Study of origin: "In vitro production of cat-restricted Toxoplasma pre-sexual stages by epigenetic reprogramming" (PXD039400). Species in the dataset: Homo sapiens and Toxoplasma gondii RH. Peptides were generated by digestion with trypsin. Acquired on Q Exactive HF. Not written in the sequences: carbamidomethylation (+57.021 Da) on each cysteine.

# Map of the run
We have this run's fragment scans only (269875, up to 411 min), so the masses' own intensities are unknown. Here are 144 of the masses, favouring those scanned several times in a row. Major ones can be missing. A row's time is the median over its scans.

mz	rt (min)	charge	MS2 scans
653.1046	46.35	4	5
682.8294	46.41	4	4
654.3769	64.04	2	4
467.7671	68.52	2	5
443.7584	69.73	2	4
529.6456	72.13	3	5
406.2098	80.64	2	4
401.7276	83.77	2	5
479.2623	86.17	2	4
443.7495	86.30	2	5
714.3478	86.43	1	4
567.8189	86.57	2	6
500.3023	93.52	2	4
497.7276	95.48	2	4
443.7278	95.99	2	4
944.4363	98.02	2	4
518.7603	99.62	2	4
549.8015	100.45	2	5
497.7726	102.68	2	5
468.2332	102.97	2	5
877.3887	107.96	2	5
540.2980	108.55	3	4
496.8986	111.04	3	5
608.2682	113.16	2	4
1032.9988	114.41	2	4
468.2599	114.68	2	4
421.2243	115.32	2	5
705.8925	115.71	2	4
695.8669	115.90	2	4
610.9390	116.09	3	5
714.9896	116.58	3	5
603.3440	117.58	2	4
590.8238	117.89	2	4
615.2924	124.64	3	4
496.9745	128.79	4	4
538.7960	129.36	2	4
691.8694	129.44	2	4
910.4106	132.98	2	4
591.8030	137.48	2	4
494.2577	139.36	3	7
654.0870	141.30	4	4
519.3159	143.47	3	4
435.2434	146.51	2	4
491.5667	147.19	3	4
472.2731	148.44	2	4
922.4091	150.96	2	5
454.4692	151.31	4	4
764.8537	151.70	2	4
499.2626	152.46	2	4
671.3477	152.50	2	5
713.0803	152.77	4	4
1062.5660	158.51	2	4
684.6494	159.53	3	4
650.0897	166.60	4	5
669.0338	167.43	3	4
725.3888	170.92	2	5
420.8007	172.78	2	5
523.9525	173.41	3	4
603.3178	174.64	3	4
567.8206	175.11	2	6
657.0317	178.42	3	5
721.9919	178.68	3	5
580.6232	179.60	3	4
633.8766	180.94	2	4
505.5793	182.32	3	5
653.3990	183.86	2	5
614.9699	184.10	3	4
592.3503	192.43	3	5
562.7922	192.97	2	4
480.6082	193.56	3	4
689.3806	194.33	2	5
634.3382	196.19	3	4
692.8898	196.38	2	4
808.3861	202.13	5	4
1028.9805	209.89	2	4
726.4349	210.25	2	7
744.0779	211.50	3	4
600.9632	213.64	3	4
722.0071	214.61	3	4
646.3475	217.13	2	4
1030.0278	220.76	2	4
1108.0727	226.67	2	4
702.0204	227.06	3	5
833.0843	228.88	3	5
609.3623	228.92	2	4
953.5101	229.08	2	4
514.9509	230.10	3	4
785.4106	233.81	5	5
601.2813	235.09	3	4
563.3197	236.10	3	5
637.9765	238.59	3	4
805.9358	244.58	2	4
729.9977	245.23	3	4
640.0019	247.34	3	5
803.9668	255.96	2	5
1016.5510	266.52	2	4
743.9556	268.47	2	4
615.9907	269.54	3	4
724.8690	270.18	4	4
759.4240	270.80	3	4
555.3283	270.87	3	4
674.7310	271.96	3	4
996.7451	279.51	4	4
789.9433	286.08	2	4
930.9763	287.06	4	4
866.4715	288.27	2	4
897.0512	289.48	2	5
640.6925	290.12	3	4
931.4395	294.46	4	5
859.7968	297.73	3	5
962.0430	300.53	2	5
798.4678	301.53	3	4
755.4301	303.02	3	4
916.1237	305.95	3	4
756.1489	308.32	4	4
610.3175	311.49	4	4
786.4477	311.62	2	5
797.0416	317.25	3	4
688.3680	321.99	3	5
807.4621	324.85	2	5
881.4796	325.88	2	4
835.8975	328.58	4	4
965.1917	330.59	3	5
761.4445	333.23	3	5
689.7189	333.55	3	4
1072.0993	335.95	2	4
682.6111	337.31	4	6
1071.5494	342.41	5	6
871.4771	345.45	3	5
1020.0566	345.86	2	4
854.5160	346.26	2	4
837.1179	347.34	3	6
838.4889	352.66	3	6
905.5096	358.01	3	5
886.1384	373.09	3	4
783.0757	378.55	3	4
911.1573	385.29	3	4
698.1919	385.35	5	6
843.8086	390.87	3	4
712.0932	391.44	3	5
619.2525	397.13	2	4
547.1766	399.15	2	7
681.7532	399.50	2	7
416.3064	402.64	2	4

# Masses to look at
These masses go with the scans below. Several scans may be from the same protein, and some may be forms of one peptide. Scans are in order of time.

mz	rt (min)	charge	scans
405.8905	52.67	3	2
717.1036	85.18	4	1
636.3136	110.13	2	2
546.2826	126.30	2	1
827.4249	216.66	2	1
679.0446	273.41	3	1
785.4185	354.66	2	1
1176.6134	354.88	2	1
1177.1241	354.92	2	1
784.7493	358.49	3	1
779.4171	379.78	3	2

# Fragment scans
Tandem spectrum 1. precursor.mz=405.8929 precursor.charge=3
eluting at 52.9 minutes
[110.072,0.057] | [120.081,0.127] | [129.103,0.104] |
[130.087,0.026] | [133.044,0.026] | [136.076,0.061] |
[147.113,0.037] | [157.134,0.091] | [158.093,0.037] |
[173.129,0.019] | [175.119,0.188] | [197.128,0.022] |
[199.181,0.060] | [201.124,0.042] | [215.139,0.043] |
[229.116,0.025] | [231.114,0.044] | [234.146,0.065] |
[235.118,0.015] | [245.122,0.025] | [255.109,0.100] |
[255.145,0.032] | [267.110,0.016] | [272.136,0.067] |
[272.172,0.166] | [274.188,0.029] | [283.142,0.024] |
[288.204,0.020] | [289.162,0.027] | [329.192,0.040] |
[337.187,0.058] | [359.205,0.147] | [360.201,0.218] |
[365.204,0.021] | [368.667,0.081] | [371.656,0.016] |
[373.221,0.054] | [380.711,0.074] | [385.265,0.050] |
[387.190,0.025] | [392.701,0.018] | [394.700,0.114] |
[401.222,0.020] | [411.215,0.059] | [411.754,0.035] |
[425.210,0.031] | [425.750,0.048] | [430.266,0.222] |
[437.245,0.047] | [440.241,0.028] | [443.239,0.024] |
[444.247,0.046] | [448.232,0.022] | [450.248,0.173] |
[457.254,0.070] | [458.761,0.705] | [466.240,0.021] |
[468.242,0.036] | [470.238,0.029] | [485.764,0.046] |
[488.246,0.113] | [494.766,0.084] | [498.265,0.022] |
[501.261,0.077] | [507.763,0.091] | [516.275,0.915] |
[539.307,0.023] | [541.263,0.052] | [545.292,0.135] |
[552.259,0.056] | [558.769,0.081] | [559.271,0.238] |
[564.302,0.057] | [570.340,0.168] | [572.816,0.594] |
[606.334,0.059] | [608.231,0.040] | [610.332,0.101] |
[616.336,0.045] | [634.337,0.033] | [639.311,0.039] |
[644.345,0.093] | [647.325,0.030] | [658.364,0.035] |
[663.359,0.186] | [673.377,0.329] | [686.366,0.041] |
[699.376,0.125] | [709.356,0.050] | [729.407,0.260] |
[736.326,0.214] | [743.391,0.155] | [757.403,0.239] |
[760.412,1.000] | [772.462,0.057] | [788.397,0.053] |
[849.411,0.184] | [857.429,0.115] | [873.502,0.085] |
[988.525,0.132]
Peak labels:
- 120.081: F immonium
- 157.134: a2
- 158.093: y1-17
- 175.119: y1
- 272.136: y2-17
- 289.162: y2
- 360.201: y3
- 380.711: y7^2+
- 401.222: internal PGFV
- 450.248: y8-17^2+
- 458.761: y8^2+
- 507.763: y9-17^2+
- 516.275: y9^2+
- 564.302: y10-17^2+
- 572.816: y10^2+
- 606.334: y5
- 610.332: b6
- 663.359: y6
- 729.407: a7
- 743.391: y7-17
- 757.403: b7
- 760.412: y7
Best hit: ALDRPGFVANR, probability 99%
Source protein: 3-hydroxyacyl-CoA dehydrogenase, NAD binding domain-containing protein (BN1205_023680, B6KJQ6, Toxoplasma gondii)
Probable second peptide in the scan: LIDTVKDPVSK, charge 3, m/z 405.57; its peaks: y1 147.113, y2 234.146, y4 430.266, y5 545.292, y7 772.462, y8 873.502

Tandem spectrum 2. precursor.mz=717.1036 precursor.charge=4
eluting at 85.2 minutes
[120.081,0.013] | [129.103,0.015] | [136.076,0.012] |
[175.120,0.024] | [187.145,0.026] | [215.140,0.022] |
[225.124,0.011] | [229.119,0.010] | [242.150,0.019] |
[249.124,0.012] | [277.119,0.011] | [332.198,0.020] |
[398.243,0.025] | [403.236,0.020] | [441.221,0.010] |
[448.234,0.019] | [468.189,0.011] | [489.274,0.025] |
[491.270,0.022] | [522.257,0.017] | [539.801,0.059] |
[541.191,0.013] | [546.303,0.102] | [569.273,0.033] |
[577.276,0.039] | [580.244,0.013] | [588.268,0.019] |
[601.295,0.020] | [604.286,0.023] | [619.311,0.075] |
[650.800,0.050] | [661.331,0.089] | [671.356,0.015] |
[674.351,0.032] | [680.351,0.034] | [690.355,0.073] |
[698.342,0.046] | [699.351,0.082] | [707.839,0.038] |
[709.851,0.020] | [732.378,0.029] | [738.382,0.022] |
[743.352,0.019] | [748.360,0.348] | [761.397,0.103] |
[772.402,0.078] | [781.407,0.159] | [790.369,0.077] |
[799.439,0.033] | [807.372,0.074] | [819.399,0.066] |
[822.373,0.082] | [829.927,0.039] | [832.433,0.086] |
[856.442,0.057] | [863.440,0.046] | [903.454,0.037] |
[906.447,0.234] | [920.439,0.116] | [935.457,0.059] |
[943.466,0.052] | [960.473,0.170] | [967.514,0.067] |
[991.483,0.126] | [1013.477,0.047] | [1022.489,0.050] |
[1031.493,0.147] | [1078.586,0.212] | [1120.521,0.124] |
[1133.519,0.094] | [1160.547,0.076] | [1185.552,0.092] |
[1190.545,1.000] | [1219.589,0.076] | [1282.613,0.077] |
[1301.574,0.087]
Peak labels:
- 120.081: F immonium
- 136.076: Y immonium
- 175.120: y1
- 332.198: b3
- 403.236: b4
- 489.274: y5
- 546.303: y6
- 661.331: y7
- 748.360: y8
- 772.402: b15-18^2+
- 781.407: b15^2+
- 819.399: y9
- 829.927: b16^2+
- 1160.547: b23^2+
Best hit: ALFAKPTLSYSSHASPPGM(+15.99)SASDGSGGLR, probability 90%
Source protein: 3-hydroxyacyl-CoA dehydrogenase, NAD binding domain-containing protein (BN1205_023680, B6KJQ6, Toxoplasma gondii)
Probable second peptide in the scan: LQGGDEAALESWR, charge 2, m/z 716.35; its peaks: b2 242.150, y3 448.234, y4 577.276, y5 690.355, y6 761.397, y7 832.433, y10 1133.519, y11 1190.545

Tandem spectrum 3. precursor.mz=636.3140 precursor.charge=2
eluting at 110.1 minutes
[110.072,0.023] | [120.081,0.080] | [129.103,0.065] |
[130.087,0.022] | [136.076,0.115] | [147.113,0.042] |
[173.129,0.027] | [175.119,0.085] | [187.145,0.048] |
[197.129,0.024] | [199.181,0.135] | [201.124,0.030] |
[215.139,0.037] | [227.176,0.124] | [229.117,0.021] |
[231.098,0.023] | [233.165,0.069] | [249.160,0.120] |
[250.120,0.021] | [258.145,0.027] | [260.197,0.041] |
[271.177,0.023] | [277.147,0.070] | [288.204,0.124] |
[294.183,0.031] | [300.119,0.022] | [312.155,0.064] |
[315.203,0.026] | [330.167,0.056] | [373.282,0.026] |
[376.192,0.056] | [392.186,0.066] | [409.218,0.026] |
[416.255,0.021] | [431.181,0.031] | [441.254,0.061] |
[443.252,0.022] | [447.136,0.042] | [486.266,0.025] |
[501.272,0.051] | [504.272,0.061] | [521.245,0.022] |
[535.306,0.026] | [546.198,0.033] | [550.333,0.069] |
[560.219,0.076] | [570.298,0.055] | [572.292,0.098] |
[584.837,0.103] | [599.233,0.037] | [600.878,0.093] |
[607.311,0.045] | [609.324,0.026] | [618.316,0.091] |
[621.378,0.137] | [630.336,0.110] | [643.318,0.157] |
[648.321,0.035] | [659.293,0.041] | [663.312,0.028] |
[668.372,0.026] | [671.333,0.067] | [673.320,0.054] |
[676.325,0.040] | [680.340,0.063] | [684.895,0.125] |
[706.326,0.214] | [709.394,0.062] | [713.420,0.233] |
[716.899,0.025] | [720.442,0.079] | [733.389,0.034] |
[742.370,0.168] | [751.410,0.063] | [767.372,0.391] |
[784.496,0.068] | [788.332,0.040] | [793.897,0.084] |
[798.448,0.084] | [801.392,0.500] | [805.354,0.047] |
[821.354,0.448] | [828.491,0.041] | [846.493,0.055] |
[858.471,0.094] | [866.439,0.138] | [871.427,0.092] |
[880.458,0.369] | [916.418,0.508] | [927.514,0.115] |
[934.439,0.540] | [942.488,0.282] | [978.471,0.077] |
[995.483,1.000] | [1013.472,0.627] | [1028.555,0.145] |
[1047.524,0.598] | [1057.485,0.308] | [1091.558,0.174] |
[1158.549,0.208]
Peak labels:
- 120.081: F immonium
- 129.103: y1-18
- 130.087: y1-17
- 147.113: y1
- 187.145: a2
- 197.129: b2-18
- 215.139: b2
- 294.183: y2
- 312.155: b3-18
- 330.167: b3
- 441.254: y3
- 570.298: y4
- 671.333: y5
- 742.370: y6
- 871.427: y7
- 1057.485: y9
- 1158.549: y10
Best hit: LTDAEATEFFK, probability 90%
Source protein: 3-hydroxyacyl-CoA dehydrogenase, NAD binding domain-containing protein (BN1205_023680, B6KJQ6, Toxoplasma gondii)
Probable second peptide in the scan: VTELIPLSTPAK, charge 2, m/z 634.88; its peaks: b2 201.124, y3 315.203, y4 416.255, b4 443.252, y7 713.420

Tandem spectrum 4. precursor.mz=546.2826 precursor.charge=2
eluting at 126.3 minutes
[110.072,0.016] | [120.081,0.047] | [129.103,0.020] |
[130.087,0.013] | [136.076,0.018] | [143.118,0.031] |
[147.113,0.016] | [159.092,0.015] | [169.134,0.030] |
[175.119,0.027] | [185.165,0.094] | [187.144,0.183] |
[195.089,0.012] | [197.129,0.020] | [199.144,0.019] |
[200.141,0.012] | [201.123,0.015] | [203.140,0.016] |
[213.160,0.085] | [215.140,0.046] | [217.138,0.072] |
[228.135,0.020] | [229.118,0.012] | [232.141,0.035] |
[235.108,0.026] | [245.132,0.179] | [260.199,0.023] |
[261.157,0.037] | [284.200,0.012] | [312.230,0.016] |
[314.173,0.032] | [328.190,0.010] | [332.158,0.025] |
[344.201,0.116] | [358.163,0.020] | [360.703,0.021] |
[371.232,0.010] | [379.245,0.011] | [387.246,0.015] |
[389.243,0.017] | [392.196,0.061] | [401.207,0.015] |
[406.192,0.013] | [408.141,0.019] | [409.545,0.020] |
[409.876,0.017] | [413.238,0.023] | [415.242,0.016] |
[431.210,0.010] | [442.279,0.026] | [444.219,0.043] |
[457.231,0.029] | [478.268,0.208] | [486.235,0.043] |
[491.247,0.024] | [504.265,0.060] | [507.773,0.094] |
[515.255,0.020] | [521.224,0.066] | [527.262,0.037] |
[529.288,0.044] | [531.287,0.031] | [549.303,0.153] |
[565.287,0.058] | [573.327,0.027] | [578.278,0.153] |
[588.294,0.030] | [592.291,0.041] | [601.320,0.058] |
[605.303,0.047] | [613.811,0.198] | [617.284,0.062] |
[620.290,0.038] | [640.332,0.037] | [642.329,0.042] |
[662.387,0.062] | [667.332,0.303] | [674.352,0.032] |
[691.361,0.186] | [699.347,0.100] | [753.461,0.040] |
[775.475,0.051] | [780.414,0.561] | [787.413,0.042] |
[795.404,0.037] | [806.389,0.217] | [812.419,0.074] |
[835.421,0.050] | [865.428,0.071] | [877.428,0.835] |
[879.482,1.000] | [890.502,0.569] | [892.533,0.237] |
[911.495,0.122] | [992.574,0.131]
Peak labels:
- 129.103: y1-18
- 130.087: y1-17
- 147.113: y1
- 159.092: W immonium
- 187.144: a2
- 197.129: b2-18
- 215.140: b2
- 261.157: y2
- 392.196: y3
- 401.207: b4
- 413.238: internal LADI
- 431.210: internal IWM
- 486.235: internal ADIW
- 578.278: y4
- 691.361: y5
- 806.389: y6
- 877.428: y7
Best hit: TLADIWMNK, probability 99%
Source protein: 3-hydroxyacyl-CoA dehydrogenase, NAD binding domain-containing protein (BN1205_023680, B6KJQ6, Toxoplasma gondii)
Probable second peptide in the scan: VVDLLAPYAK, charge 2, m/z 544.82; its peaks: b2 199.144, b3 314.173, y4 478.268, y5 549.303, y6 662.387, y7 775.475, y8 890.502

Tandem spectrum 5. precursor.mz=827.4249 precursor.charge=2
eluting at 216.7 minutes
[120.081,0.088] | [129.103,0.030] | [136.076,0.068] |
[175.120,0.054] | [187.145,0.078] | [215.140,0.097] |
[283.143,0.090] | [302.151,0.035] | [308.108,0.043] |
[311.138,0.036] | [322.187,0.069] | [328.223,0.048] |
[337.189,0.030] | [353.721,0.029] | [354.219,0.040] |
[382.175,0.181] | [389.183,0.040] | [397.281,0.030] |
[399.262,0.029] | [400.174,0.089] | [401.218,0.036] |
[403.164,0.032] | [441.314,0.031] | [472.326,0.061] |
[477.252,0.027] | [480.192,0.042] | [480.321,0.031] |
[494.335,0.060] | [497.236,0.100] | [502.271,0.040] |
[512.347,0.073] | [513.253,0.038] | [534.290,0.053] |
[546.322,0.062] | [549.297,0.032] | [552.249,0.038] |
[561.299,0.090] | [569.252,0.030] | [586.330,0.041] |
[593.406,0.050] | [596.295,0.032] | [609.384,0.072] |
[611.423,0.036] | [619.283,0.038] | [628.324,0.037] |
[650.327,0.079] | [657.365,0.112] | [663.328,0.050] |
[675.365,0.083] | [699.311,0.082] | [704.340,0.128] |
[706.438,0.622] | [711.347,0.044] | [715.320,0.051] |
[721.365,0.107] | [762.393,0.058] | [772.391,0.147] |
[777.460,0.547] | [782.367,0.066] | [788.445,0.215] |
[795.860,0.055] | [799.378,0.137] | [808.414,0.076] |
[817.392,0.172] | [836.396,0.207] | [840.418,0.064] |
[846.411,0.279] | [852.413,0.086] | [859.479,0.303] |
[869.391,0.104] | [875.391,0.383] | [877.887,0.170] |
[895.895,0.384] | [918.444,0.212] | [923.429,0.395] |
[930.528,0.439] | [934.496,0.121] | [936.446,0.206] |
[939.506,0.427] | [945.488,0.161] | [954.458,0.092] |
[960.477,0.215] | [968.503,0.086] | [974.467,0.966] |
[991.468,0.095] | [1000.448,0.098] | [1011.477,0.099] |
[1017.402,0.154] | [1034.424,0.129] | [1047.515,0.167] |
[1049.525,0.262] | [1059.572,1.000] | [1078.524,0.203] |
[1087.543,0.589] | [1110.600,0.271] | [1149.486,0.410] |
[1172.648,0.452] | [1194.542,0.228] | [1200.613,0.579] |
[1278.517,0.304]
Peak labels:
- 120.081: F immonium
- 129.103: y1-18
- 302.151: b3-18
- 480.192: b4
- 546.322: y5
- 657.365: y6-18
- 675.365: y6
- 788.445: y7
- 859.479: y8
- 930.528: y9
- 1059.572: y10
- 1172.648: y11
Best hit: ATFCIEAALENATIK picked at isotope +2, probability 99%
Source protein: 3-hydroxyacyl-CoA dehydrogenase, NAD binding domain-containing protein (BN1205_023680, B6KJQ6, Toxoplasma gondii)

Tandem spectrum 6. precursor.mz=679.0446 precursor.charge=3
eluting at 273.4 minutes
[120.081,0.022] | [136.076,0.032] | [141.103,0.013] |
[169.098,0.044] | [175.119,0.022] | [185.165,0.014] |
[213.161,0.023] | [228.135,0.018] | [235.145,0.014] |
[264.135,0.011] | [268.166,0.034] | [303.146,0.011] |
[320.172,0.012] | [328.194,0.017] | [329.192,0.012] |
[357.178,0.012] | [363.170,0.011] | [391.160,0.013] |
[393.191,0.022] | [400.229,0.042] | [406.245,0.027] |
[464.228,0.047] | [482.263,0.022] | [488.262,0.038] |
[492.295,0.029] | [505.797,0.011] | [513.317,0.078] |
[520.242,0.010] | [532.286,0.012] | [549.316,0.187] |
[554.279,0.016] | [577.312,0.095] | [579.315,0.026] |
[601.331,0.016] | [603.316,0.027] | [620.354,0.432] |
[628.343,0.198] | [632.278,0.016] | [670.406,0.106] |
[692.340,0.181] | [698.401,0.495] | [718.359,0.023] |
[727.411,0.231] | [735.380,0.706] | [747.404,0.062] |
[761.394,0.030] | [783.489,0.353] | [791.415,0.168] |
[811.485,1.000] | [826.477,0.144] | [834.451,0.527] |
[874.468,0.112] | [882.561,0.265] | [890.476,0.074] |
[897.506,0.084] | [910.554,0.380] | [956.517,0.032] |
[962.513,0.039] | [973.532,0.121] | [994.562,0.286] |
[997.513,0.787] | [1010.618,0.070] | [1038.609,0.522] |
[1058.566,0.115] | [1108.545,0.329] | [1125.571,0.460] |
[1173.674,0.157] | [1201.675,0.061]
Peak labels:
- 120.081: F immonium
- 136.076: Y immonium
- 141.103: internal PA-28
- 169.098: internal PA
- 175.119: y1
- 228.135: internal VQ
- 303.146: b2-17
- 320.172: b2
- 391.160: internal DAGF
- 406.245: b7^2+
- 488.262: b4
- 492.295: y4
- 532.286: y5-17
- 549.316: y5
- 554.279: y10-18^2+
- 620.354: y6
- 670.406: a6
- 698.401: b6
- 718.359: y7-17
- 735.380: y7
- 783.489: a7
- 811.485: b7
- 834.451: y8
- 882.561: a8
- 910.554: b8
- 997.513: y9
- 1010.618: a9
- 1038.609: b9
- 1108.545: y10-17
- 1125.571: y10
- 1173.674: a10
- 1201.675: b10
Best hit: YRPAPLLVQYVDAGFLGR, probability 99%
Source protein: 3-hydroxyacyl-CoA dehydrogenase, NAD binding domain-containing protein (BN1205_023680, B6KJQ6, Toxoplasma gondii)
Probable second peptide in the scan: VLLQDFTGVPAVVDLAAM(+15.99)R, charge 3, m/z 677.71; its peaks: b2 213.161, y3 393.191, y4 464.228, y5 577.312, y6 692.340, y7 791.415, b8 874.468, y8 890.476, b9 973.532, y10 1058.566

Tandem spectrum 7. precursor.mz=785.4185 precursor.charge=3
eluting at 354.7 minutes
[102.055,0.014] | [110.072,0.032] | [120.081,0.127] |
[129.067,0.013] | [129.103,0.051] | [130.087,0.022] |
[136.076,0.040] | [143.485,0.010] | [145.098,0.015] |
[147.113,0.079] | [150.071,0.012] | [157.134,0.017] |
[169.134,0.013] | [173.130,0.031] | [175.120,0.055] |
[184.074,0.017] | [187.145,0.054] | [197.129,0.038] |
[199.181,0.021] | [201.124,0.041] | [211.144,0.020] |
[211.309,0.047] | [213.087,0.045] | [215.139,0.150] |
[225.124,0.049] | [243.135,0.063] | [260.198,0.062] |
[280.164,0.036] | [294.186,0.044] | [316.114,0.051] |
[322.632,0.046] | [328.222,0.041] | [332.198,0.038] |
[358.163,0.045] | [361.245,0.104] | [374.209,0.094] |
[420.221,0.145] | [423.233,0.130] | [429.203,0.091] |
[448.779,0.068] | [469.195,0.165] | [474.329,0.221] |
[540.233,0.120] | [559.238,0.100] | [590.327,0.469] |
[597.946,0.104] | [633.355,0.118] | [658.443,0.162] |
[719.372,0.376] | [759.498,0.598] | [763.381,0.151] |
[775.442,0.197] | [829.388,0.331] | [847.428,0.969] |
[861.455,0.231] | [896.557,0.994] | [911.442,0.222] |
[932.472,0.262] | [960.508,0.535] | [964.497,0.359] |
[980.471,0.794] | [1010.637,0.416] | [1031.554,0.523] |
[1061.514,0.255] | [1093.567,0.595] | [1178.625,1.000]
Peak labels:
- 102.055: E immonium
- 120.081: F immonium
- 136.076: Y immonium
- 173.130: internal IS-28
- 175.120: y1
- 199.181: a2
- 201.124: internal IS
- 332.198: internal AIF
- 374.209: b3
- 420.221: y4
- 590.327: y6
- 719.372: y7
- 847.428: y8
- 861.455: b7
- 932.472: y17-18^2+
- 960.508: y9
- 1031.554: y10
- 1178.625: y11
Best hit: LLM(+15.99)PYLNEAIFALQEGISSAR picked at isotope +2, probability 99%
Source protein: 3-hydroxyacyl-CoA dehydrogenase, NAD binding domain-containing protein (BN1205_023680, B6KJQ6, Toxoplasma gondii)

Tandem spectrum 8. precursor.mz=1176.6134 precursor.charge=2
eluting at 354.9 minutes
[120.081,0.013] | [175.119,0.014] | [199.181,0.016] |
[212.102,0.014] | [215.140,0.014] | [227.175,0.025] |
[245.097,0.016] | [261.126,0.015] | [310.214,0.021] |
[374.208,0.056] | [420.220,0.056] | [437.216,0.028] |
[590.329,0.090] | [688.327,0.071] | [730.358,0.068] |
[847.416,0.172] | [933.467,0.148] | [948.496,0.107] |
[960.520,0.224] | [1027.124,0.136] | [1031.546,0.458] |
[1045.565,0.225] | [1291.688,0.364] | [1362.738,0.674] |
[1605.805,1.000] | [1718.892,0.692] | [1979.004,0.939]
Peak labels:
- 120.081: F immonium
- 175.119: y1
- 199.181: a2
- 227.175: b2
- 245.097: internal M(+15.99)P
- 261.126: internal LM(+15.99)
- 310.214: b3-64
- 374.208: b3
- 420.220: y4
- 590.329: y6
- 688.327: internal PYLNEA
- 847.416: y8
- 960.520: y9
- 1031.546: y10
- 1291.688: y12
- 1362.738: y13
- 1605.805: y15
- 1718.892: y16
- 1979.004: y18
Best hit: LLM(+15.99)PYLNEAIFALQEGISSAR, probability 90%
Source protein: 3-hydroxyacyl-CoA dehydrogenase, NAD binding domain-containing protein (BN1205_023680, B6KJQ6, Toxoplasma gondii)

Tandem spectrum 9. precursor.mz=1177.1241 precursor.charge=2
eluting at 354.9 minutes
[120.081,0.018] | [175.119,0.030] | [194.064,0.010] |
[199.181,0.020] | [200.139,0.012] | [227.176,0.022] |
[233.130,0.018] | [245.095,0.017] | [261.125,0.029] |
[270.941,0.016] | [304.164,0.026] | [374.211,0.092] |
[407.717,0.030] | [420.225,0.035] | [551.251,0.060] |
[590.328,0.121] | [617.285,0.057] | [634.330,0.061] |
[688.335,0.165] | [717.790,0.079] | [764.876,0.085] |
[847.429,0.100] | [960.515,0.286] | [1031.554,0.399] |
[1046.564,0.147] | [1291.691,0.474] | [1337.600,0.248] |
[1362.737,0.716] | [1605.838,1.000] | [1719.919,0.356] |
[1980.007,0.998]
Peak labels:
- 120.081: F immonium
- 175.119: y1
- 199.181: a2
- 227.176: b2
- 233.130: internal LM(+15.99)-28
- 245.095: internal M(+15.99)P
- 261.125: internal LM(+15.99)
- 374.211: b3
- 420.225: y4
- 590.328: y6
- 634.330: b5
- 688.335: internal PYLNEA
- 847.429: y8
- 960.515: y9
- 1031.554: y10
- 1291.691: y12
- 1362.737: y13
- 1605.838: y15
Best hit: LLM(+15.99)PYLNEAIFALQEGISSAR picked at isotope +1, probability 95%
Source protein: 3-hydroxyacyl-CoA dehydrogenase, NAD binding domain-containing protein (BN1205_023680, B6KJQ6, Toxoplasma gondii)

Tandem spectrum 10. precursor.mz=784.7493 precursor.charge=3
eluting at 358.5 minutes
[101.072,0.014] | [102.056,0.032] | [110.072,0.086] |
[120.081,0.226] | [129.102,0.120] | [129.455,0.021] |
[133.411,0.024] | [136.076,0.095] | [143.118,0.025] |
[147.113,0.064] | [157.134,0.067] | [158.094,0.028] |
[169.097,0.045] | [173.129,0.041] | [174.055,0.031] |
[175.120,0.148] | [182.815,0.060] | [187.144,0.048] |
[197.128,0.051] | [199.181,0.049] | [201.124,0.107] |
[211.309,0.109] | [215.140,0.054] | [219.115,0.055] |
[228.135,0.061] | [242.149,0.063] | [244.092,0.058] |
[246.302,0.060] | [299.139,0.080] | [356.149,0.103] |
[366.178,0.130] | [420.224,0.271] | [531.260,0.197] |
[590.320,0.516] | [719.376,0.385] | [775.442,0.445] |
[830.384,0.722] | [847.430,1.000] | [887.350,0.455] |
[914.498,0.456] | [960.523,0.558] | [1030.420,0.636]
Same neutral mass as scan 8, at another charge, but 4 min later. Shared peaks include scan 8's y1, y4, y6, y8 and y9.
Peak labels:
- 101.072: Q immonium
- 102.056: E immonium
- 120.081: F immonium
- 136.076: Y immonium
- 158.094: y1-17
- 173.129: internal IS-28
- 175.120: y1
- 199.181: a2
- 201.124: internal IS
- 219.115: internal FA
- 228.135: internal LN
- 420.224: y4
- 590.320: y6
- 719.376: y7
- 847.430: y8
- 960.523: y9
Best hit: LLM(+15.99)PYLNEAIFALQEGISSAR, probability 90%
Source protein: 3-hydroxyacyl-CoA dehydrogenase, NAD binding domain-containing protein (BN1205_023680, B6KJQ6, Toxoplasma gondii)

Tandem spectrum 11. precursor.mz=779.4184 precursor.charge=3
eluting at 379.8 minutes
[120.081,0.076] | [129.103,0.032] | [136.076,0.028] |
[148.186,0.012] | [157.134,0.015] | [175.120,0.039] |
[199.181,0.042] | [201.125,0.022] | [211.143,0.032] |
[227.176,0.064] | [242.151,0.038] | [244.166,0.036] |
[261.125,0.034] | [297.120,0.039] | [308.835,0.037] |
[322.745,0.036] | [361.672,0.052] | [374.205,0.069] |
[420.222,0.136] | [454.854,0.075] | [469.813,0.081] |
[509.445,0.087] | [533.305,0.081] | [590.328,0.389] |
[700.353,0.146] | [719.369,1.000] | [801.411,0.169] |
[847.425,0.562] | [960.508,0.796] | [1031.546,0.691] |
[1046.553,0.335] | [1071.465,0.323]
Against scan 8, this peptide measures about 15.98 Da lighter. Recurring here: that scan's b2, y1, y4, y6, y8, y9 and y10.
Peak labels:
- 120.081: F immonium
- 136.076: Y immonium
- 175.120: y1
- 199.181: a2
- 201.125: internal IS
- 227.176: b2
- 242.151: internal LQ
- 261.125: internal PY
- 374.205: internal PYL
- 420.222: y4
- 533.305: y5
- 590.328: y6
- 719.369: y7
- 847.425: y8
- 960.508: y9
- 1031.546: y10
Best hit: LLMPYLNEAIFALQEGISSAR, probability 90%
Source protein: 3-hydroxyacyl-CoA dehydrogenase, NAD binding domain-containing protein (BN1205_023680, B6KJQ6, Toxoplasma gondii)

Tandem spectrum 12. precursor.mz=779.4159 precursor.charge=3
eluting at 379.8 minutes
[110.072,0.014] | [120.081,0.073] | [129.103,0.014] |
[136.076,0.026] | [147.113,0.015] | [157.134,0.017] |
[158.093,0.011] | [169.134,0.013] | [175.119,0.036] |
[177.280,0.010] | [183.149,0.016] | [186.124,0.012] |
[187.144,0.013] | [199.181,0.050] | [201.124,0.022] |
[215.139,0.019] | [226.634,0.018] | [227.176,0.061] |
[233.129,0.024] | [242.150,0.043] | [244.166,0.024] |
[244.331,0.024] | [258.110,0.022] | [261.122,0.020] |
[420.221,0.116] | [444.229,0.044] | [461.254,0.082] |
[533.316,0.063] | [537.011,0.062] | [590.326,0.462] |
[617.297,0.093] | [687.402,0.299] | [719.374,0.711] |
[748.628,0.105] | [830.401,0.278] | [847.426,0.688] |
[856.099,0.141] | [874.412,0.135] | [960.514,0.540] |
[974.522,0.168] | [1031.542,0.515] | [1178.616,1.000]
The same precursor as scan 11 and at about the same time. Shared peaks include scan 11's b2, y1, y4, y6, y7, y8, y9 and y10.
Peak labels:
- 120.081: F immonium
- 136.076: Y immonium
- 158.093: y1-17
- 175.119: y1
- 199.181: a2
- 201.124: internal IS
- 227.176: b2
- 233.129: internal PY-28
- 242.150: internal LQ
- 258.110: internal QE
- 261.122: internal PY
- 420.221: y4
- 590.326: y6
- 617.297: internal PYLNE
- 719.374: y7
- 830.401: y8-17
- 847.426: y8
- 960.514: y9
- 1031.542: y10
- 1178.616: y11
Best hit: LLMPYLNEAIFALQEGISSAR, probability 90%
Source protein: 3-hydroxyacyl-CoA dehydrogenase, NAD binding domain-containing protein (BN1205_023680, B6KJQ6, Toxoplasma gondii)

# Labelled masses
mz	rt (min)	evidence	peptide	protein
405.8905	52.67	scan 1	ALDRPGFVANR	3-hydroxyacyl-CoA dehydrogenase, NAD binding domain-containing protein (B6KJQ6)
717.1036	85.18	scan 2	ALFAKPTLSYSSHASPPGM(+15.99)SASDGSGGLR	3-hydroxyacyl-CoA dehydrogenase, NAD binding domain-containing protein (B6KJQ6)
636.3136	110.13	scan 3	LTDAEATEFFK	3-hydroxyacyl-CoA dehydrogenase, NAD binding domain-containing protein (B6KJQ6)
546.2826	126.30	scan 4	TLADIWMNK	3-hydroxyacyl-CoA dehydrogenase, NAD binding domain-containing protein (B6KJQ6)
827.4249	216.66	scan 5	ATFCIEAALENATIK picked at isotope +2	3-hydroxyacyl-CoA dehydrogenase, NAD binding domain-containing protein (B6KJQ6)
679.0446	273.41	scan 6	YRPAPLLVQYVDAGFLGR	3-hydroxyacyl-CoA dehydrogenase, NAD binding domain-containing protein (B6KJQ6)
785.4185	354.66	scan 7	LLM(+15.99)PYLNEAIFALQEGISSAR picked at isotope +2	3-hydroxyacyl-CoA dehydrogenase, NAD binding domain-containing protein (B6KJQ6)
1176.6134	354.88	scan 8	LLM(+15.99)PYLNEAIFALQEGISSAR	3-hydroxyacyl-CoA dehydrogenase, NAD binding domain-containing protein (B6KJQ6)
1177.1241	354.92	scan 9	LLM(+15.99)PYLNEAIFALQEGISSAR picked at isotope +1	3-hydroxyacyl-CoA dehydrogenase, NAD binding domain-containing protein (B6KJQ6)
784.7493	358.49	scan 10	LLM(+15.99)PYLNEAIFALQEGISSAR	3-hydroxyacyl-CoA dehydrogenase, NAD binding domain-containing protein (B6KJQ6)
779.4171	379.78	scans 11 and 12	LLMPYLNEAIFALQEGISSAR	3-hydroxyacyl-CoA dehydrogenase, NAD binding domain-containing protein (B6KJQ6)

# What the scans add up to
- Scans 1, 2, 3, 4, 5, 6, 7, 8, 9, 10, 11 and 12: 7 peptides of 3-hydroxyacyl-CoA dehydrogenase, NAD binding domain-containing protein (BN1205_023680, B6KJQ6, Toxoplasma gondii). These scans cover residues 177-185, 192-202, 222-250, 306-320, 404-435 and 479-496 of its 509 residues.